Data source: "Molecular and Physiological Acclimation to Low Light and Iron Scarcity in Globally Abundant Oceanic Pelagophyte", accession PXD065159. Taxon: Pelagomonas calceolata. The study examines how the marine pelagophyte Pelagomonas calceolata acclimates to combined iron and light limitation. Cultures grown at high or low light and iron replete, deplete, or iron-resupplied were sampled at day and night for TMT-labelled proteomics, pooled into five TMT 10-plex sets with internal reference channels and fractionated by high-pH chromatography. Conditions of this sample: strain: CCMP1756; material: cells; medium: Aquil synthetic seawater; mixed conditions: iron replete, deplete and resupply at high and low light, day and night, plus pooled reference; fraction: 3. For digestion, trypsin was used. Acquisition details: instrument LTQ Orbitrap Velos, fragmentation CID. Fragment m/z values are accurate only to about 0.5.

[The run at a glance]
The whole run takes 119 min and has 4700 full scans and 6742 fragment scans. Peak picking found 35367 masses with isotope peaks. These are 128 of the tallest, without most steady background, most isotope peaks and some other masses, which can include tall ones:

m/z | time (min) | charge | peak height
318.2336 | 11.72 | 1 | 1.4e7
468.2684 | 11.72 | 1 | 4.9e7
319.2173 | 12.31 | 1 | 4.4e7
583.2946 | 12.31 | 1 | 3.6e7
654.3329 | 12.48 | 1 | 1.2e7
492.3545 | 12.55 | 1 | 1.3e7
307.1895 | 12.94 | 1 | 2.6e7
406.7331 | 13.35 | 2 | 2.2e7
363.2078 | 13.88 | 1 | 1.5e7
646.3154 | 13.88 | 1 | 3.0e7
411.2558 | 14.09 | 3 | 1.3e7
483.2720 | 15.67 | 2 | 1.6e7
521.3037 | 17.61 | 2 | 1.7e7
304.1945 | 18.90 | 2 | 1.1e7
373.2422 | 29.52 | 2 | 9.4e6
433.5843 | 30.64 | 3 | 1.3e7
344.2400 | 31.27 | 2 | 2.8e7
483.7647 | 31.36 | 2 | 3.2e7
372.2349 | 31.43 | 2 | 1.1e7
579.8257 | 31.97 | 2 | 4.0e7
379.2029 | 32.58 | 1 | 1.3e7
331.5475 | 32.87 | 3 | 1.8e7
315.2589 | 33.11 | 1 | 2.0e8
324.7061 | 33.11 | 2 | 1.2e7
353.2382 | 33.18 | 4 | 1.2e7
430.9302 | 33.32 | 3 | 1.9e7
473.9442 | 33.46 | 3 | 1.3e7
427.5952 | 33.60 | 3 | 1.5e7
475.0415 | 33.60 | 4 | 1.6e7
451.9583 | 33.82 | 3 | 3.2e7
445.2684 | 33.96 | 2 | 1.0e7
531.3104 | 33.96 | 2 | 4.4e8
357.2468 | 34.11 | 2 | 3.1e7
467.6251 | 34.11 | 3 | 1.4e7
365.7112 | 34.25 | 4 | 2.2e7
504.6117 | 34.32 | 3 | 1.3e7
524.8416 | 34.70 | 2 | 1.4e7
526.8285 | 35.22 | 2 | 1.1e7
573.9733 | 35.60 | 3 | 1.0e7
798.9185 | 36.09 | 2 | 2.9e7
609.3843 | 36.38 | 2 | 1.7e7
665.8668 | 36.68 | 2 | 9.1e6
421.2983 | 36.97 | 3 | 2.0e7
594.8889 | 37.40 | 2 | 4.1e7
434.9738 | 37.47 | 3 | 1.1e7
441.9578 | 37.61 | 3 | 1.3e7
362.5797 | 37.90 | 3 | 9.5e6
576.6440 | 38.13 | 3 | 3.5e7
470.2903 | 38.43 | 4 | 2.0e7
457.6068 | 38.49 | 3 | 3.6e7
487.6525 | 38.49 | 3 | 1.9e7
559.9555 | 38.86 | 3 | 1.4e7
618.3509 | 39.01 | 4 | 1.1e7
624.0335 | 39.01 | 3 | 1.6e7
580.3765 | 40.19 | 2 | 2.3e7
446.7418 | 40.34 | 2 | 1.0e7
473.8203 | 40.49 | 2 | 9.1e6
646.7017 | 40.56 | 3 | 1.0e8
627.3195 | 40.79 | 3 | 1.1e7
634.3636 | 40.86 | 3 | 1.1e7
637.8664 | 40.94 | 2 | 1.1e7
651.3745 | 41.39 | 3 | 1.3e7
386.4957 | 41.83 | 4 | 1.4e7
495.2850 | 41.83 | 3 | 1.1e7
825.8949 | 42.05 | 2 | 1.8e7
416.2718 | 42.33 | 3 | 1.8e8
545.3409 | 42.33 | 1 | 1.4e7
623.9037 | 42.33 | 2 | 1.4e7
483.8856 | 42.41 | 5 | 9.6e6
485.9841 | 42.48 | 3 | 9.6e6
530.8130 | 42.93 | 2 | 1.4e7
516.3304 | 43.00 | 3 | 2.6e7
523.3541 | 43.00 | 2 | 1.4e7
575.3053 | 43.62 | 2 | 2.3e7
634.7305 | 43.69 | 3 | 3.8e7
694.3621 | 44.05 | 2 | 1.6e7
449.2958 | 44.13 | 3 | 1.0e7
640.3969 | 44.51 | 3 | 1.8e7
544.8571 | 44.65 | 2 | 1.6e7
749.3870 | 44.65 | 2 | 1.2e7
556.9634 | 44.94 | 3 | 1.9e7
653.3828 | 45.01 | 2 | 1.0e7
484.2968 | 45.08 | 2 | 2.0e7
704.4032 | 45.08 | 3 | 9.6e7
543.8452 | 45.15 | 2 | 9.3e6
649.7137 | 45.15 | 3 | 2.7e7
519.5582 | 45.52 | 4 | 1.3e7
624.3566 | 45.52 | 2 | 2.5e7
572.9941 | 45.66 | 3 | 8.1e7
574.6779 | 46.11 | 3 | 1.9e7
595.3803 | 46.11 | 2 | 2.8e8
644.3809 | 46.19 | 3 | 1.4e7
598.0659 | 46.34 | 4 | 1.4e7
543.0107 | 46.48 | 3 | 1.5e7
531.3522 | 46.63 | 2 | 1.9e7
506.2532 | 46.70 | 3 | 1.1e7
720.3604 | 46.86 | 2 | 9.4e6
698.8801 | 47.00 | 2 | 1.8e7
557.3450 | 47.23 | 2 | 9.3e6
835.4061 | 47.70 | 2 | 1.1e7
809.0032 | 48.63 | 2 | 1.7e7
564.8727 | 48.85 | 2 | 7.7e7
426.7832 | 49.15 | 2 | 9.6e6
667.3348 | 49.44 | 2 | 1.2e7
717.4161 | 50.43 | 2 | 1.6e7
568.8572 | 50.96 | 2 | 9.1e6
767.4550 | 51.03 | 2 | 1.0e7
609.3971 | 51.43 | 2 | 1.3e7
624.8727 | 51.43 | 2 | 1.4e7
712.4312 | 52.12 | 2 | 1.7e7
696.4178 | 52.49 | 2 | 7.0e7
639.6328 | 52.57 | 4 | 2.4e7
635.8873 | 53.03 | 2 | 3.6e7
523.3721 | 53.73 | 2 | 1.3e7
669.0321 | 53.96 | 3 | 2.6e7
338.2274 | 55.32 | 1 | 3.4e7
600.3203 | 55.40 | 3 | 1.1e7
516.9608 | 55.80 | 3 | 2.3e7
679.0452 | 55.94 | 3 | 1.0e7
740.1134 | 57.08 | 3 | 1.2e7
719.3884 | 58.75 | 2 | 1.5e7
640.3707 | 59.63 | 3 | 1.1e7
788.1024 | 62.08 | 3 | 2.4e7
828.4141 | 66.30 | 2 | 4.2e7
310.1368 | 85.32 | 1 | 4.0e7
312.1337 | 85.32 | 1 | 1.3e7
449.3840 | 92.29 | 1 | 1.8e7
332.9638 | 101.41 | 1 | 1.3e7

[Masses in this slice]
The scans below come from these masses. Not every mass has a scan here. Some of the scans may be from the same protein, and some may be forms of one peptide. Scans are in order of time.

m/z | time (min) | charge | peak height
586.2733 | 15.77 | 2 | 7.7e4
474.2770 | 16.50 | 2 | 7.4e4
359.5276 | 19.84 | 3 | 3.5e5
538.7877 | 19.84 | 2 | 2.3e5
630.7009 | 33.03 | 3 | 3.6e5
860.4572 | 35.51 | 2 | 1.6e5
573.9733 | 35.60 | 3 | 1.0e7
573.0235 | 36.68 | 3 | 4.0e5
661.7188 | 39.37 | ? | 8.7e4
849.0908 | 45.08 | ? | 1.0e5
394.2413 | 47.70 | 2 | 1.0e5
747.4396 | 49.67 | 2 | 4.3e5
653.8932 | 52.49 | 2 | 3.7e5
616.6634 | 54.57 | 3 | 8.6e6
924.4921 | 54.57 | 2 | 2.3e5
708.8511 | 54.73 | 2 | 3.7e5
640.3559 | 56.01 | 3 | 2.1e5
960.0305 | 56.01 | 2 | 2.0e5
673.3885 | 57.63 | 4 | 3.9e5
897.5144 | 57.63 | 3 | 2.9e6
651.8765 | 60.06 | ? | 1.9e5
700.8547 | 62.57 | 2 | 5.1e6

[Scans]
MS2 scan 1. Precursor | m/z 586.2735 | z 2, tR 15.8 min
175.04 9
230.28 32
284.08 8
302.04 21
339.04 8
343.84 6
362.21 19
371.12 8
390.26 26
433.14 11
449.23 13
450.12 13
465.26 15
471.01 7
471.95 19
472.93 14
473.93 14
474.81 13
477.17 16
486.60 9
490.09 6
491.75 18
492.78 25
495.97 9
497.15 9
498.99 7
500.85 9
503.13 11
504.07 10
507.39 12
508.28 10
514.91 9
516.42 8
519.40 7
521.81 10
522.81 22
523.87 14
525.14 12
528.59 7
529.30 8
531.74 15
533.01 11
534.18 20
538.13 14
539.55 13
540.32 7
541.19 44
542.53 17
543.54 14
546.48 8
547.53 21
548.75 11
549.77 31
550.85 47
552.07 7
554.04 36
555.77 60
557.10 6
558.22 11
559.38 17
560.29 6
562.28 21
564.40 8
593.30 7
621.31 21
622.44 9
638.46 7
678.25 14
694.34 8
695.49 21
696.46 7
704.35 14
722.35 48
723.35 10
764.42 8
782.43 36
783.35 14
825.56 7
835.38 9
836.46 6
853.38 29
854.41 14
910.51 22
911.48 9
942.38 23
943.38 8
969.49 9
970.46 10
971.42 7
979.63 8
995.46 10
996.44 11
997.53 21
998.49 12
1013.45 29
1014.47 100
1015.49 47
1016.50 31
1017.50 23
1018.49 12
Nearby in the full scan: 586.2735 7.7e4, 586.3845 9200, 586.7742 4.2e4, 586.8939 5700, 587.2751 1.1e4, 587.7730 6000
Suggested sequence: (tmt)-C(cam)SGSTMGSR
Assignment confidence: 99%
Alternative assignments: none found
Identified fragments: y1 at 175.04, y6 at 638.46, y7 at 695.49, y8 at 782.43, b1 at 390.26, b2 at 477.17, b4 at 621.31, b5 at 722.35, b6 at 853.38, b7 at 910.51, b8 at 997.53, y8-H2O at 764.42, b5-H2O at 704.35, b6-H2O at 835.38, a1 at 362.21, a2 at 449.23, a4 at 593.30, a5 at 694.34, b4 13C at 622.44, y7 13C at 696.46, b5 13C at 723.35, y8 13C at 783.35, b6 13C at 854.41, b7 13C at 911.48, b8 13C at 998.49

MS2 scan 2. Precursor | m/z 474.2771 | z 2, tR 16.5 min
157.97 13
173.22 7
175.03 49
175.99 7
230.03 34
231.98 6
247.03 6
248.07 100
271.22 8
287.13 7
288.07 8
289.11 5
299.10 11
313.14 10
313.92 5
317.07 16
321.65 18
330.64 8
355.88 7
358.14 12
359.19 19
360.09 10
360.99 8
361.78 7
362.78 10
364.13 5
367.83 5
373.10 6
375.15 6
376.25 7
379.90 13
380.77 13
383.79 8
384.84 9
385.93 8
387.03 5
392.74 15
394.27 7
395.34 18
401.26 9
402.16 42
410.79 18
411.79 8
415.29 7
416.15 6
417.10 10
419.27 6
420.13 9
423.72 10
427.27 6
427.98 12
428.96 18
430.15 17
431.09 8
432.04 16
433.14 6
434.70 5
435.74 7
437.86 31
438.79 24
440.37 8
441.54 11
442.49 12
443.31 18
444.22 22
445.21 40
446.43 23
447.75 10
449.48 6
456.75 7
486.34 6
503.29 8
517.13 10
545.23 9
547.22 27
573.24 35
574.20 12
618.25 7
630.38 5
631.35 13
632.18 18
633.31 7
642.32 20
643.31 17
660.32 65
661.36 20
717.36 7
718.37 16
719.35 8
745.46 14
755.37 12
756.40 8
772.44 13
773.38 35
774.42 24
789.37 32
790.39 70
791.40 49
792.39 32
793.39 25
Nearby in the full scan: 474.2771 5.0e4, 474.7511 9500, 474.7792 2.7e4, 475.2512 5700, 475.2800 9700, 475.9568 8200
Suggested sequence: unidentified

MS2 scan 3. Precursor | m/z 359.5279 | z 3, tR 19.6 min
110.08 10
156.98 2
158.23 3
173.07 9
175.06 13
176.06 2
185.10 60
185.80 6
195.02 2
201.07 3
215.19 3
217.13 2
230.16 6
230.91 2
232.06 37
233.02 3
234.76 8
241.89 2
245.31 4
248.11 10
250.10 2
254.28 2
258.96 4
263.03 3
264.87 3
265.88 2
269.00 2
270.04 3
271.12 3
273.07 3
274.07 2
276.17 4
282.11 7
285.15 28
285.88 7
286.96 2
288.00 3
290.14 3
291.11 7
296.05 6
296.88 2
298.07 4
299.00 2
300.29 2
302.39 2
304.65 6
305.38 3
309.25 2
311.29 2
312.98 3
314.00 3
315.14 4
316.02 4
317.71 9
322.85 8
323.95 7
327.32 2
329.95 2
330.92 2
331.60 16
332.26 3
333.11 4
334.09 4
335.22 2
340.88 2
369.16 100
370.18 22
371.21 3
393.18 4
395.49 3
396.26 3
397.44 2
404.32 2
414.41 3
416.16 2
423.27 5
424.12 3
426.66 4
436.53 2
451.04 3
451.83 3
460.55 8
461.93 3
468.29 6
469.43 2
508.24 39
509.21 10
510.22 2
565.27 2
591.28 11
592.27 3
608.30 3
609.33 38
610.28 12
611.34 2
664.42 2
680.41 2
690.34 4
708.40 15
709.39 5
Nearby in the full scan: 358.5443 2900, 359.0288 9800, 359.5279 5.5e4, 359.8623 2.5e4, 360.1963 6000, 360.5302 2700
Suggested sequence: (tmt)-YDTVHGR
Assignment confidence: 99%
Alternative assignments: none found
Identified fragments: y1 at 175.06, y2 at 232.06, y3 at 369.16, y3++ at 185.10, y4 at 468.29, y4++ at 234.76, y5++ at 285.15, b1 at 393.18, b2 at 508.24, b3 at 609.33, b4 at 708.40, b3-H2O at 591.28, immonium H at 110.08, y3 13C at 370.18, y4 13C at 469.43, b2 13C at 509.21, b3-H2O 13C at 592.27, b3 13C at 610.28, b4 13C at 709.39

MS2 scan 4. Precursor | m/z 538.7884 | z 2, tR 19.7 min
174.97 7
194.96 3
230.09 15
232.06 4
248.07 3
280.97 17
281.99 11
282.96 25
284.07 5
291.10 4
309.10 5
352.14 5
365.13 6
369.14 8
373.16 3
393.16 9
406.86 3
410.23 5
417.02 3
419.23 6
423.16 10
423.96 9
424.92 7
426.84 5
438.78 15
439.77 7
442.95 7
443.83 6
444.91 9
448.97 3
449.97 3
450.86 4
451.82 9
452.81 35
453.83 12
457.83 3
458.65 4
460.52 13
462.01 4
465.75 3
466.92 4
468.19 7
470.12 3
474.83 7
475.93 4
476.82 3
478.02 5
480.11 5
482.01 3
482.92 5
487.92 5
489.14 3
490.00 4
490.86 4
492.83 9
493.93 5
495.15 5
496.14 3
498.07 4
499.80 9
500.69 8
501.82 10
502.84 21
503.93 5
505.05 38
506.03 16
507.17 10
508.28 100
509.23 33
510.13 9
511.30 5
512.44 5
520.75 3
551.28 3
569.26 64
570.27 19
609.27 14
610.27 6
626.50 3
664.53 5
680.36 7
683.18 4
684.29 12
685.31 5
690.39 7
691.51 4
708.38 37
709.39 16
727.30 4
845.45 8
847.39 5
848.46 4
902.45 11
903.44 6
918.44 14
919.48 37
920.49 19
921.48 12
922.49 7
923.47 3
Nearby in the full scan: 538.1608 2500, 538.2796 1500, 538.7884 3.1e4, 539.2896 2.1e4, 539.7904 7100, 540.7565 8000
The same neutral mass as scan 3, at another charge and at about the same time. The peaks in common include that scan's b1, b2, b3, b4, y2, y3 and y4.
Suggested sequence: (tmt)-YDTVHGR
Assignment confidence: 99%
Alternative assignments: none found
Identified fragments: y2 at 232.06, y3 at 369.14, y4 at 468.19, y5 at 569.26, y6 at 684.29, b1 at 393.16, b2 at 508.28, b3 at 609.27, b4 at 708.38, b5 at 845.45, b5++ at 423.16, b6 at 902.45, b6++ at 451.82, y3-NH3 at 352.14, y5-H2O at 551.28, b4-H2O at 690.39, a1 at 365.13, b2 13C at 509.23, y5 13C at 570.27, b3 13C at 610.27, y6 13C at 685.31, b4-H2O 13C at 691.51, b4 13C at 709.39, b6 13C at 903.44

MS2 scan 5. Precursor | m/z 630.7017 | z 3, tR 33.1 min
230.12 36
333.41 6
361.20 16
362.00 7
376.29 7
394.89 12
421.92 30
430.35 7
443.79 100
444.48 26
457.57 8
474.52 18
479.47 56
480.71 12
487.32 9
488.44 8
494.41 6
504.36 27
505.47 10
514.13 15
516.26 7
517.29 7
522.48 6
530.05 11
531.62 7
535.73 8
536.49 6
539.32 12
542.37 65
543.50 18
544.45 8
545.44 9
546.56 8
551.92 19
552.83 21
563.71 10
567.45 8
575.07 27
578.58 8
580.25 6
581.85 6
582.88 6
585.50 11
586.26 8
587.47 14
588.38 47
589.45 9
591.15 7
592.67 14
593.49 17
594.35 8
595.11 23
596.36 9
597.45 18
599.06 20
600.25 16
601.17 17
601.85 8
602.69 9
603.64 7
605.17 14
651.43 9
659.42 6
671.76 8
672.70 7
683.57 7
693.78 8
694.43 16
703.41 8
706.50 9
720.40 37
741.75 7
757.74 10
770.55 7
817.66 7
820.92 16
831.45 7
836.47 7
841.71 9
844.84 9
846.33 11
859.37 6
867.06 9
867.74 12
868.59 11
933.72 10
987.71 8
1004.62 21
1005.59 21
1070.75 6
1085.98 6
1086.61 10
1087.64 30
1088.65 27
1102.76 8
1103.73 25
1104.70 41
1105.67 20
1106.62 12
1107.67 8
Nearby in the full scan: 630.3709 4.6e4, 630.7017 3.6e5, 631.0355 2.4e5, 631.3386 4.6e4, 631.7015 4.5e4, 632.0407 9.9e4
Suggested sequence: unidentified

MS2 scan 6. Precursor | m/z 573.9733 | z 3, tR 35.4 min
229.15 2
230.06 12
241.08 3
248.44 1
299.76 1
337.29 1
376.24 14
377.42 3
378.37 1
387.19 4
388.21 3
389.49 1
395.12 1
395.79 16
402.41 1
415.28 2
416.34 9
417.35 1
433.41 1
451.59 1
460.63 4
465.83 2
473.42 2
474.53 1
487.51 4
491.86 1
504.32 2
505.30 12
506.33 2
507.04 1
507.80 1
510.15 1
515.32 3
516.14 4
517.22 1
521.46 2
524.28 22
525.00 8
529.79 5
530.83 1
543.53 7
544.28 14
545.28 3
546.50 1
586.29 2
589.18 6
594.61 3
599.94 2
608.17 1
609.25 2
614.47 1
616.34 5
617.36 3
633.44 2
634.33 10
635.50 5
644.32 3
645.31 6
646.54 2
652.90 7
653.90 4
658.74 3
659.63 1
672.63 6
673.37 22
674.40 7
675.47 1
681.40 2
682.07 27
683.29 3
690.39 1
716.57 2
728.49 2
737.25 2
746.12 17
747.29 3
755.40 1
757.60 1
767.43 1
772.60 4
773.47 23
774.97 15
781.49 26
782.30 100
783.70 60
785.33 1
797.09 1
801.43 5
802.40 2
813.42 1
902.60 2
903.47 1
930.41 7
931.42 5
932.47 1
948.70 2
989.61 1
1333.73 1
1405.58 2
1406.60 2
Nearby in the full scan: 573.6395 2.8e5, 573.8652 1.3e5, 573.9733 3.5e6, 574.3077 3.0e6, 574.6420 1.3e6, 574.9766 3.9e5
Suggested sequence: (tmt)-WQEQEREEK(tmt)
Assignment confidence: 99%
Alternative assignments: none found
Identified fragments: y1 at 376.24, y2 at 505.30, y3 at 634.33, y4++ at 395.79, y6++ at 524.28, y8++ at 652.90, b1 at 416.34, b2 at 544.28, b3 at 673.37, b4 at 801.43, b5 at 930.41, y3-H2O at 616.34, y6-H2O++ at 515.32, a3 at 645.31, y4-NH3 or a4 at 773.47, y1 13C at 377.42, b1 13C at 417.35, y2 13C at 506.33, b2 13C at 545.28, y3 13C at 635.50, b3 13C at 674.40, b4 13C at 802.40, b5 13C at 931.42

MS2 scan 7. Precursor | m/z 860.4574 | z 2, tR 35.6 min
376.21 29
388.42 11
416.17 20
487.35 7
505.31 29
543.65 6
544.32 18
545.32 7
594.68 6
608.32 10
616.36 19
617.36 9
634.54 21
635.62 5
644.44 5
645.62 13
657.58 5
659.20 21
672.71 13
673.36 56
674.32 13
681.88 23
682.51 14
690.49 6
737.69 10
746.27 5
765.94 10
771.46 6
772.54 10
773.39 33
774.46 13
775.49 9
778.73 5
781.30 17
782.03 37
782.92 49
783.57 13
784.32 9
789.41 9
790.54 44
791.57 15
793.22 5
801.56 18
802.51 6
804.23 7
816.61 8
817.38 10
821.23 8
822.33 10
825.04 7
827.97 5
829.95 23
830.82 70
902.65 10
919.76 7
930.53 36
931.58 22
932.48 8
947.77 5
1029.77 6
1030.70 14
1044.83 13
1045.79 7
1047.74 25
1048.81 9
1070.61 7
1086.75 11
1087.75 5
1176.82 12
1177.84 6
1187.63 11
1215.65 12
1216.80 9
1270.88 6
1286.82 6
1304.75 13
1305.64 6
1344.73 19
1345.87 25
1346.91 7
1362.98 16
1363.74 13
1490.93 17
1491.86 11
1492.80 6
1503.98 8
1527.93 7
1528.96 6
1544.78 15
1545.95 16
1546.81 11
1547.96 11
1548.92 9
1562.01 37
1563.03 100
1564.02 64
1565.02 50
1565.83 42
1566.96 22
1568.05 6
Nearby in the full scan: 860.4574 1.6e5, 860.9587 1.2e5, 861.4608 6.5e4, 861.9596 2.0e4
The same neutral mass as scan 6, in a different charge state and at about the same time. Shared peaks include that scan's b1, b2, b3, b4, b5, y1, y2 and y3.
Suggested sequence: (tmt)-WQEQEREEK(tmt)
Assignment confidence: 99%
Alternative assignments: none found
Identified fragments: y1 at 376.21, y2 at 505.31, y3 at 634.54, y4 at 790.54, y5 at 919.76, y6 at 1047.74, y7 at 1176.82, y8 at 1304.75, b1 at 416.17, b2 at 544.32, b3 at 673.36, b4 at 801.56, b5 at 930.53, b6 at 1086.75, b7 at 1215.65, b8 at 1344.73, y2-H2O at 487.35, y3-H2O at 616.36, y4-H2O at 772.54, y6-H2O at 1029.77, y8-H2O at 1286.82, b4-H2O at 783.57, a1 at 388.42, a3 at 645.62, b2 13C at 545.32, y3-H2O 13C at 617.36, y3 13C at 635.62, b3 13C at 674.32, y4 13C at 791.57, b4 13C at 802.51, b5 13C at 931.58, y6 13C at 1048.81, b6 13C at 1087.75, y7 13C at 1177.84, b7 13C at 1216.80, y8 13C at 1305.64

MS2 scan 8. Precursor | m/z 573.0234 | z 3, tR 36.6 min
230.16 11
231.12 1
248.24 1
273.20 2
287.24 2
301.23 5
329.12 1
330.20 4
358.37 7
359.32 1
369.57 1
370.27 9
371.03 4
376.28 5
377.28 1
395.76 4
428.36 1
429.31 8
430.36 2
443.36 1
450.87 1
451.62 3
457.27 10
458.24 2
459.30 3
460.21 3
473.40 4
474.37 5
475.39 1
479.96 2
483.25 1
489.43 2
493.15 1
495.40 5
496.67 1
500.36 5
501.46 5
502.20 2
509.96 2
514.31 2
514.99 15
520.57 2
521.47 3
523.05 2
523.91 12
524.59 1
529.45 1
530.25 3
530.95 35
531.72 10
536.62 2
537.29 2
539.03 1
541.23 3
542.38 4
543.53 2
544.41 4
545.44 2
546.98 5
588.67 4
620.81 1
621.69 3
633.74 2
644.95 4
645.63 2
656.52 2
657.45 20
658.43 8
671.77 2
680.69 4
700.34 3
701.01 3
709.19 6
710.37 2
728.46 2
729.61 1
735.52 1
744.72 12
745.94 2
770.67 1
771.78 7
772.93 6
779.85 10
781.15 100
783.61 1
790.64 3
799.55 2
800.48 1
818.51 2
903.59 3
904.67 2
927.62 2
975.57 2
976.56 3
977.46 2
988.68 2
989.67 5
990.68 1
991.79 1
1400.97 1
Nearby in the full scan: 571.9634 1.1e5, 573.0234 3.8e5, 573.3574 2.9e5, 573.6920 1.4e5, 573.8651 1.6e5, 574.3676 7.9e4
Suggested sequence: (tmt)-AQLDAAQGK(tmt)K(tmt)
Assignment confidence: 99%
Alternative assignments: none found
Identified fragments: y1 at 376.28, y3 at 790.64, y3++ at 395.76, y5 at 989.67, y5++ at 495.40, y6++ at 530.95, y8++ at 644.95, y9++ at 709.19, b1 at 301.23, b2 at 429.31, b3 at 542.38, b4 at 657.45, b5 at 728.46, b6 at 799.55, a1 at 273.20, a3 at 514.31, y1 13C at 377.28, b2 13C at 430.36, b3 13C at 543.53, b4 13C at 658.43, b6 13C at 800.48, y5 13C at 990.68

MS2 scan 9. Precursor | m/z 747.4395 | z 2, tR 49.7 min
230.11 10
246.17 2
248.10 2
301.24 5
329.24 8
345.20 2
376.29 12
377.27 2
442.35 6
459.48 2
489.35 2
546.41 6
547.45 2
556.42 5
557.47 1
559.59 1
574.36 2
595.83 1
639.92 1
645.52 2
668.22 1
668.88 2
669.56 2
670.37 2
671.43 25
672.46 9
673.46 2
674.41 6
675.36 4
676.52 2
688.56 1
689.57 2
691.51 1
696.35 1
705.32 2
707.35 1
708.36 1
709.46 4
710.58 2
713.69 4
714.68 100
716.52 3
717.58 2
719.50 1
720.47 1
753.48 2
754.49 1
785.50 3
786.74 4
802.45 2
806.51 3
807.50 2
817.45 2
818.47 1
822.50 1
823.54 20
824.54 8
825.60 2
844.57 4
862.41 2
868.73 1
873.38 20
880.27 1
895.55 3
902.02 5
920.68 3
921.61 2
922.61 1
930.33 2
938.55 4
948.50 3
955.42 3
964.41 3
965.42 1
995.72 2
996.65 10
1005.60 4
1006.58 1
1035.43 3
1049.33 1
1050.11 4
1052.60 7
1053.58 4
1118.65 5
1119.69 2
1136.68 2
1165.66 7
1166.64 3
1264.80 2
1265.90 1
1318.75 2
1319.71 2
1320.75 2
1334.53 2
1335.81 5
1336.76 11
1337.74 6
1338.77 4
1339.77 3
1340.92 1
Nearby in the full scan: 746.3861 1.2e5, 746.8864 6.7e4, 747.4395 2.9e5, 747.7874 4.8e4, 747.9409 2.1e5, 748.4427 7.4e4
Suggested sequence: (tmt)-VINDNYGIK(tmt)
Assignment confidence: 99%
Alternative assignments: none found
Identified fragments: y1 at 376.29, y2 at 489.35, y3 at 546.41, y4 at 709.46, y5 at 823.54, y6 at 938.55, y7 at 1052.60, y8 at 1165.66, b1 at 329.24, b2 at 442.35, b3 at 556.42, b4 at 671.43, b5 at 785.50, b6 at 948.50, b7 at 1005.60, b8 at 1118.65, y5-NH3 at 806.51, a1 at 301.24, y1 13C at 377.27, y3 13C at 547.45, b3 13C at 557.47, b4 13C at 672.46, y4 13C at 710.58, y5-NH3 13C at 807.50, y5 13C at 824.54, b7 13C at 1006.58, y7 13C at 1053.58, b8 13C at 1119.69, y8 13C at 1166.64

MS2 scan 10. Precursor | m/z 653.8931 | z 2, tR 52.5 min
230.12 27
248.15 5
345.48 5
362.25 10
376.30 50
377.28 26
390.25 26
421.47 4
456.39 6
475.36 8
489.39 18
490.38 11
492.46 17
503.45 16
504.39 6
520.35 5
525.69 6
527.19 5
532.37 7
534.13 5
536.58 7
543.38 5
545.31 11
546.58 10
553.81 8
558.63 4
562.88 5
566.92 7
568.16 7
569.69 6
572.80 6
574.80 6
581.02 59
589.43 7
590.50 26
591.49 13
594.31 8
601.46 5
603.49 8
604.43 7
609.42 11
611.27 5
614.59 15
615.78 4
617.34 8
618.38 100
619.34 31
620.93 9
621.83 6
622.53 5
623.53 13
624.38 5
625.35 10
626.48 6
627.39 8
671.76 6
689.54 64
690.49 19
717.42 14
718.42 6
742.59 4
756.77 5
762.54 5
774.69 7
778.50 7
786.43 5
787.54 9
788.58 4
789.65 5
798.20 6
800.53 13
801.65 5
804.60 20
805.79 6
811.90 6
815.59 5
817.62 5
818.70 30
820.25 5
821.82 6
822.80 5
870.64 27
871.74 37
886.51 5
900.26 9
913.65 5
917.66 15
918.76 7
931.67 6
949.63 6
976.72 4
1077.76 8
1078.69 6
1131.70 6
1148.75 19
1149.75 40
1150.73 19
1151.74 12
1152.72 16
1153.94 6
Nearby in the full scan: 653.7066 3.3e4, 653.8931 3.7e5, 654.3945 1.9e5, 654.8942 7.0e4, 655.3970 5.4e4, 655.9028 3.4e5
Suggested sequence: (tmt)-C(cam)LDVTLK(tmt)
Assignment confidence: 99%
Alternative assignments: none found
Identified fragments: y1 at 376.30, y2 at 489.39, y3 at 590.50, y4 at 689.54, y5 at 804.60, y6 at 917.66, b1 at 390.25, b2 at 503.45, b3 at 618.38, b4 at 717.42, b6 at 931.67, y5-NH3 at 787.54, b5-H2O at 800.53, b6-H2O at 913.65, a1 at 362.25, a2 at 475.36, b2 13C at 504.39, y3 13C at 591.49, b3 13C at 619.34, y4 13C at 690.49, b4 13C at 718.42, y5-NH3 13C at 788.58, b5-H2O 13C at 801.65, y5 13C at 805.79, y6 13C at 918.76

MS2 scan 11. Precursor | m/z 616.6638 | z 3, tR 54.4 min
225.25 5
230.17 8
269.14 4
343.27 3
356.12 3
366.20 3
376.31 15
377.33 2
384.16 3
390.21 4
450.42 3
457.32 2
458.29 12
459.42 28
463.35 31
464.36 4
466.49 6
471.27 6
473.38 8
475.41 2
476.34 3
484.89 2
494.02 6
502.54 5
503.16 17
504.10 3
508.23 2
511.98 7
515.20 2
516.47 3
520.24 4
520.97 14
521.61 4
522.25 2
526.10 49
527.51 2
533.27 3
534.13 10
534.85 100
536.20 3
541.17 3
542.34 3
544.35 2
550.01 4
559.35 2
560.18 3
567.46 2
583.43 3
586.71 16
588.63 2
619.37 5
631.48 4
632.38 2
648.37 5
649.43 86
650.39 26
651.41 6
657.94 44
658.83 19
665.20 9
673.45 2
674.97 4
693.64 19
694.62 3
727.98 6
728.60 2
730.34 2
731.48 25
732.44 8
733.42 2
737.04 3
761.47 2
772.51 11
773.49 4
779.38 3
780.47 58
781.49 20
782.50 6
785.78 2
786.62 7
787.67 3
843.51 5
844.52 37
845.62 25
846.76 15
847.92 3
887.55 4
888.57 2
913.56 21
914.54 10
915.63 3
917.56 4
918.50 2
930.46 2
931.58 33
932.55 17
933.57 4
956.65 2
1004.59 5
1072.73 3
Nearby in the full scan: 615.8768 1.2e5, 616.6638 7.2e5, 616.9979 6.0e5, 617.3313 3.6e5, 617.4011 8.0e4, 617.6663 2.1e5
Suggested sequence: (tmt)-C(cam)LDLISHMDASK(tmt)
Assignment confidence: 99%
Alternative assignments: none found
Identified fragments: y1 at 376.31, y2 at 463.35, y4 at 649.43, y5 at 780.47, y6 at 917.56, y6++ at 459.42, y7 at 1004.59, y8++ at 559.35, y10++ at 673.45, b1 at 390.21, b4 at 731.48, b5 at 844.52, b6 at 931.58, b7++ at 534.85, b9++ at 657.94, b10++ at 693.64, b6-H2O at 913.56, b7-H2O++ at 526.10, y7++ or b2 at 503.16, y1 13C at 377.33, y2 13C at 464.36, y4 13C at 650.39, b4 13C at 732.44, y5 13C at 781.49, b5 13C at 845.62, b6-H2O 13C at 914.54, y6 13C at 918.50, b6 13C at 932.55

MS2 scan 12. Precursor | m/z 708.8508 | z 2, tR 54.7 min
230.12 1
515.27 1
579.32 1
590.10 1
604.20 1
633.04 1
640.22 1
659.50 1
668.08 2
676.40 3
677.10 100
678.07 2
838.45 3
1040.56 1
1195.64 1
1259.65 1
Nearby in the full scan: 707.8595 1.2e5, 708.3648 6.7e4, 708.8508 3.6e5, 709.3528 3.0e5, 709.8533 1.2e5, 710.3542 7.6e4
Suggested sequence: (tmt)-M(ox)AMPFFSNAR
Assignment confidence: 85%
Alternative assignments: (tmt)-MAM(ox)PFFSNAR (prob. 5%)
Identified fragments for the leading candidate: y7 at 838.45, b3 at 579.32, b4 at 676.40

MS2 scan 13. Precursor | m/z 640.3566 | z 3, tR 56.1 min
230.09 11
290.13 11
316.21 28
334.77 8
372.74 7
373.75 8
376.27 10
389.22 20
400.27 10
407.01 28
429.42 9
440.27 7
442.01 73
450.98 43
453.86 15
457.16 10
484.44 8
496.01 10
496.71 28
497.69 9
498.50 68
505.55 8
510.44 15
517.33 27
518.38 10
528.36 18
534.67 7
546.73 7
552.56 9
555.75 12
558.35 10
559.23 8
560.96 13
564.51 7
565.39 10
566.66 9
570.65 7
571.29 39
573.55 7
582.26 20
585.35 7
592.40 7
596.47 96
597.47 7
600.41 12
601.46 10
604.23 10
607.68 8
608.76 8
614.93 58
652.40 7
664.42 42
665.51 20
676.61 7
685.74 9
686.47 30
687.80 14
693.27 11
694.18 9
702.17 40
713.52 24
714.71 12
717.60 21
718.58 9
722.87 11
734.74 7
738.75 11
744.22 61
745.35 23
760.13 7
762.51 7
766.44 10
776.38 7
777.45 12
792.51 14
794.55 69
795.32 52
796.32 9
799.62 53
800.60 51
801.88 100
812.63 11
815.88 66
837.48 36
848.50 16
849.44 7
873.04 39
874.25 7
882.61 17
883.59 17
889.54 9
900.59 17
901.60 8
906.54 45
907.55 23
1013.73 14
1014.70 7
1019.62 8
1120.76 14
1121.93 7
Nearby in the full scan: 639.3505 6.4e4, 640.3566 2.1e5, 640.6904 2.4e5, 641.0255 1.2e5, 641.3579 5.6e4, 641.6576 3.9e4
Suggested sequence: (tmt)-AQVTGITINQFQVDR
Assignment confidence: 99%
Alternative assignments: none found
Identified fragments: y2 at 290.13, y3 at 389.22, y4 at 517.33, y5 at 664.42, y6 at 792.51, y7 at 906.54, y7++ at 453.86, y8 at 1019.62, y9 at 1120.76, y9++ at 560.96, b2 at 429.42, b3 at 528.36, b5 at 686.47, b6 at 799.62, b7 at 900.59, b7++ at 450.98, b8 at 1013.73, b9++ at 564.51, b11++ at 702.17, b13++ at 815.88, b14++ at 873.04, b7-H2O at 882.61, b7-H2O++ at 442.01, b8-H2O++ at 498.50, y8++ or b3-H2O at 510.44, y4 13C at 518.38, y5 13C at 665.51, b7 13C at 901.60, y7 13C at 907.55, b8 13C at 1014.70, y9 13C at 1121.93

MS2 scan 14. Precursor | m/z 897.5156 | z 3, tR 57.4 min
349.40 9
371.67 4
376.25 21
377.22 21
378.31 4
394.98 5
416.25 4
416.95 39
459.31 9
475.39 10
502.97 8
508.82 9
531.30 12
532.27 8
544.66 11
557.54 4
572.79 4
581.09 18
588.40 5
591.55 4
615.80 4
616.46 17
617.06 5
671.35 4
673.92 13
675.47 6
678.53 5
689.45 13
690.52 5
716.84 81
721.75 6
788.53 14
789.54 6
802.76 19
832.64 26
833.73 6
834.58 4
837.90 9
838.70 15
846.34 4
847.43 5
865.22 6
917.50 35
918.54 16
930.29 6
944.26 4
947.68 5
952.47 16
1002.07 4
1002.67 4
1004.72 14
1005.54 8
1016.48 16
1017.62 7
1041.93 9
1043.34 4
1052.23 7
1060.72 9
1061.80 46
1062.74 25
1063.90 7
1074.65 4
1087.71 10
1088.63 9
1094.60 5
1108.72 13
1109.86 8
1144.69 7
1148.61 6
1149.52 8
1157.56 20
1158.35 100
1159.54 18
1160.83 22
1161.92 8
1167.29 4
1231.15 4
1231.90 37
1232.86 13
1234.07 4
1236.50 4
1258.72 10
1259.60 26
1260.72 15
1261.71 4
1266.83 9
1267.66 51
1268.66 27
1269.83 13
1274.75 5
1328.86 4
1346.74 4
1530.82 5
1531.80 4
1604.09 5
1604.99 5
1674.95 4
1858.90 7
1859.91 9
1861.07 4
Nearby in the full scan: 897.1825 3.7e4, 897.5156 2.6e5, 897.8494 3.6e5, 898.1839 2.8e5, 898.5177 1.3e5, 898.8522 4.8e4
Suggested sequence: (tmt)-FPNTVEVAGDSIAVGGDK(tmt)VK(tmt)
Assignment confidence: 99%
Alternative assignments: none found
Identified fragments: y1 at 376.25, y2 at 475.39, y3 at 832.64, y3++ at 416.95, y4 at 947.68, y5 at 1004.72, y5++ at 502.97, y6 at 1061.80, y6++ at 531.30, y7 at 1160.83, y7++ at 581.09, y8 at 1231.90, y8++ at 616.46, y10++ at 716.84, y12 at 1604.09, y12++ at 802.76, y13 at 1674.95, y13++ at 837.90, y15++ at 952.47, y17++ at 1052.23, y19++ at 1157.56, b1 at 377.22, b3 at 588.40, b4 at 689.45, b5 at 788.53, b6 at 917.50, b6++ at 459.31, b7 at 1016.48, b7++ at 508.82, b8 at 1087.71, b9 at 1144.69, b10 at 1259.60, b11 at 1346.74, b11++ at 673.92, b13 at 1530.82, b17 at 1858.90, b18++ at 1108.72, b19++ at 1158.35, b4-H2O at 671.35, a1 at 349.40, b1 13C at 378.31, b4 13C at 690.52, b5 13C at 789.54, y3 13C at 833.73, b6 13C at 918.54, y5 13C at 1005.54, b7 13C at 1017.62, y6 13C at 1062.74, y7 13C at 1161.92, y8 13C at 1232.86, b10 13C at 1260.72, b13 13C at 1531.80, y12 13C at 1604.99, b17 13C at 1859.91

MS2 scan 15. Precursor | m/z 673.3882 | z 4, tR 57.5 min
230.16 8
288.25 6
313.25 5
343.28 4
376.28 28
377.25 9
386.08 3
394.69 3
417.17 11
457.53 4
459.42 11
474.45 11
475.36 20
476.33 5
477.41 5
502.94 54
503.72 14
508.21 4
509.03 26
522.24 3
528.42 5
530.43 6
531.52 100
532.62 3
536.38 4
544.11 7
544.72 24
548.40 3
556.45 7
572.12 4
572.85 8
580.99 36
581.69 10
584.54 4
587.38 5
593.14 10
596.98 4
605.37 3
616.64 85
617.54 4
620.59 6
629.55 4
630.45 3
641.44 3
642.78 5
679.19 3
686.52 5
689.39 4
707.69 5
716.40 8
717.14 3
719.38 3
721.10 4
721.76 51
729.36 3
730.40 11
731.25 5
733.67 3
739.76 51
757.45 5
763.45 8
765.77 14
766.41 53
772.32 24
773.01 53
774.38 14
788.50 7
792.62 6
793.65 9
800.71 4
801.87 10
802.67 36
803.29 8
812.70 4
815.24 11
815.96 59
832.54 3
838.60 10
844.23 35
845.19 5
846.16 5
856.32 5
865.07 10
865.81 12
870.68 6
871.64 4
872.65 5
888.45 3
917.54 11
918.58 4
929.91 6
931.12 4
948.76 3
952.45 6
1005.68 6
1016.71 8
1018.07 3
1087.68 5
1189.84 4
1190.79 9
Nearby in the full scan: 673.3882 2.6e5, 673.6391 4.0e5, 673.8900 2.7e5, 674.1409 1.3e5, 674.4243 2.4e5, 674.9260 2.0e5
Same neutral mass as scan 14, at another charge and at about the same time. Recurring here: scan 14's y2, y3, y3++, y5++, y6++, y7++, y8++ and y12++.
Suggested sequence: (tmt)-FPNTVEVAGDSIAVGGDK(tmt)VK(tmt)
Assignment confidence: 99%
Alternative assignments: none found
Identified fragments: y1 at 376.28, y2 at 475.36, y3 at 832.54, y3++ at 417.17, y5++ at 502.94, y6++ at 531.52, y7++ at 580.99, y8++ at 616.64, y11++ at 774.38, y12++ at 802.67, y18+++ at 739.76, y19+++ at 772.32, b4 at 689.39, b5 at 788.50, b6 at 917.54, b6++ at 459.42, b7 at 1016.71, b7++ at 509.03, b8 at 1087.68, b12++ at 730.40, b15++ at 844.23, y12-H2O++ at 793.65, b12-H2O++ at 721.76, b2 or y4++ at 474.45, y2 13C at 476.33, b6 13C at 918.58

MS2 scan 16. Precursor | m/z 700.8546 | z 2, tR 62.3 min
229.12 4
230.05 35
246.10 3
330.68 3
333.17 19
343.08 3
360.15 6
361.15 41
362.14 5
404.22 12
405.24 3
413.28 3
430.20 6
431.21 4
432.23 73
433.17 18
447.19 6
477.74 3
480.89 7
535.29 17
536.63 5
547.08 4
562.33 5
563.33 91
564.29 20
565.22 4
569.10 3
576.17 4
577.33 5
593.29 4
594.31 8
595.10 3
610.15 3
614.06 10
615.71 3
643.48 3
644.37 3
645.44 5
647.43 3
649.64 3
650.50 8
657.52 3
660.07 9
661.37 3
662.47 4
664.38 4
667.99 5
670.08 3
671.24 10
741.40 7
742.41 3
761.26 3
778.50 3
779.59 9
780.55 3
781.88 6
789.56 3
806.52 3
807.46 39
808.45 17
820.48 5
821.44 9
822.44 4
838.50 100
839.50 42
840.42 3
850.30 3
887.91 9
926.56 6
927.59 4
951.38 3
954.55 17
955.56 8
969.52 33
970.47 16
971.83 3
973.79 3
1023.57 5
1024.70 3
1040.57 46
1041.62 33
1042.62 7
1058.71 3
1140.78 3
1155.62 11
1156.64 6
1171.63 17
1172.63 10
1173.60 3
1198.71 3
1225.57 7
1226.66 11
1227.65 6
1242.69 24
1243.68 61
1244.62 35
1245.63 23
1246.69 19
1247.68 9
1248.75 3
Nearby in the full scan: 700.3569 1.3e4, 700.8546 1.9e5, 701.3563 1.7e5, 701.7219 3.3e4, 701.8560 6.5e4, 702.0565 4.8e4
Suggested sequence: (tmt)-MAMPFFSNAR
Assignment confidence: 99%
Alternative assignments: none found
Identified fragments: y4 at 447.19, y5 at 594.31, y6 at 741.40, y7 at 838.50, y8 at 969.52, y9 at 1040.57, b1 at 361.15, b2 at 432.23, b3 at 563.33, b5 at 807.46, b6 at 954.55, b8 at 1155.62, b9 at 1226.66, y5-NH3 at 577.33, y7-H2O at 820.48, y7-NH3 at 821.44, a1 at 333.17, a2 at 404.22, a3 at 535.29, a6 at 926.56, b1 13C at 362.14, b2 13C at 433.17, b3 13C at 564.29, y6 13C at 742.41, b5 13C at 808.45, y7-NH3 13C at 822.44, y7 13C at 839.50, b6 13C at 955.56, y8 13C at 970.47, b8 13C at 1156.64, b9 13C at 1227.65

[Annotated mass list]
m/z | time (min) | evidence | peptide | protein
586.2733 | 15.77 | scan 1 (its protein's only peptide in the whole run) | (tmt)-C(cam)SGSTMGSR | Uncharacterized protein (A0A7S3ZJX6) (rests on one peptide)
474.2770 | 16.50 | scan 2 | no label | -
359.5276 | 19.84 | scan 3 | (tmt)-YDTVHGR | glyceraldehyde-3-phosphate dehydrogenase (phosphorylating) (A0A8J2WJN6)
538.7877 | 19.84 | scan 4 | (tmt)-YDTVHGR | glyceraldehyde-3-phosphate dehydrogenase (phosphorylating) (A0A8J2WJN6)
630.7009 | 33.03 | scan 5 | no label | -
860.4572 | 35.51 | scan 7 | (tmt)-WQEQEREEK(tmt) | AAA+ ATPase domain-containing protein (A0A8J2WWG8)
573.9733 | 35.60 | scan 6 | (tmt)-WQEQEREEK(tmt) | AAA+ ATPase domain-containing protein (A0A8J2WWG8)
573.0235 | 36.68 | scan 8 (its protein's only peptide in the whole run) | (tmt)-AQLDAAQGK(tmt)K(tmt) | Uncharacterized protein (A0A7S4EE20) (rests on one peptide)
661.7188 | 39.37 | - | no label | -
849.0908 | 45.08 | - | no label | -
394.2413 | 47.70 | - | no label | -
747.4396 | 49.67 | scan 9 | (tmt)-VINDNYGIK(tmt) | glyceraldehyde-3-phosphate dehydrogenase (phosphorylating) (A0A8J2WJN6)
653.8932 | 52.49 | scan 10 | (tmt)-C(cam)LDVTLK(tmt) | 3-oxoacyl-[acyl-carrier-protein] synthase (A0A8J2S636)
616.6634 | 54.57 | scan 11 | (tmt)-C(cam)LDLISHMDASK(tmt) | glyceraldehyde-3-phosphate dehydrogenase (phosphorylating) (A0A8J2WJN6)
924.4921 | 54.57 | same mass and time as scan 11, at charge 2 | (tmt)-C(cam)LDLISHMDASK(tmt) | glyceraldehyde-3-phosphate dehydrogenase (phosphorylating) (A0A8J2WJN6)
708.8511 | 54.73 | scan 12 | (tmt)-M(ox)AMPFFSNAR (site uncertain) | AAA+ ATPase domain-containing protein (A0A8J2WWG8)
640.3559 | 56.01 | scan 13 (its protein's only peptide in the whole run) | (tmt)-AQVTGITINQFQVDR | Methyltransferase (A0A7S4A241) (rests on one peptide)
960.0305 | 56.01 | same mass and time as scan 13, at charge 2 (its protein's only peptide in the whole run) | (tmt)-AQVTGITINQFQVDR | Methyltransferase (A0A7S4A241) (rests on one peptide)
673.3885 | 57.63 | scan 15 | (tmt)-FPNTVEVAGDSIAVGGDK(tmt)VK(tmt) | glyceraldehyde-3-phosphate dehydrogenase (phosphorylating) (A0A8J2WJN6)
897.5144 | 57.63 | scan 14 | (tmt)-FPNTVEVAGDSIAVGGDK(tmt)VK(tmt) | glyceraldehyde-3-phosphate dehydrogenase (phosphorylating) (A0A8J2WJN6)
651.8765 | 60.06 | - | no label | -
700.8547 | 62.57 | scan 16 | (tmt)-MAMPFFSNAR | AAA+ ATPase domain-containing protein (A0A8J2WWG8)

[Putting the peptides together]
- Scans 3, 4, 9, 11, 14 and 15: 4 peptides of glyceraldehyde-3-phosphate dehydrogenase (phosphorylating) (PECAL_3P12750, A0A8J2WJN6). These scans cover residues 400-426, 514-522 and 675-686 of its 686 residues.
- Scans 6, 7, 12 and 16: 2 peptides of AAA+ ATPase domain-containing protein (PECAL_3P11740, A0A8J2WWG8). These scans cover residues 128-136 and 382-391 of its 451 residues.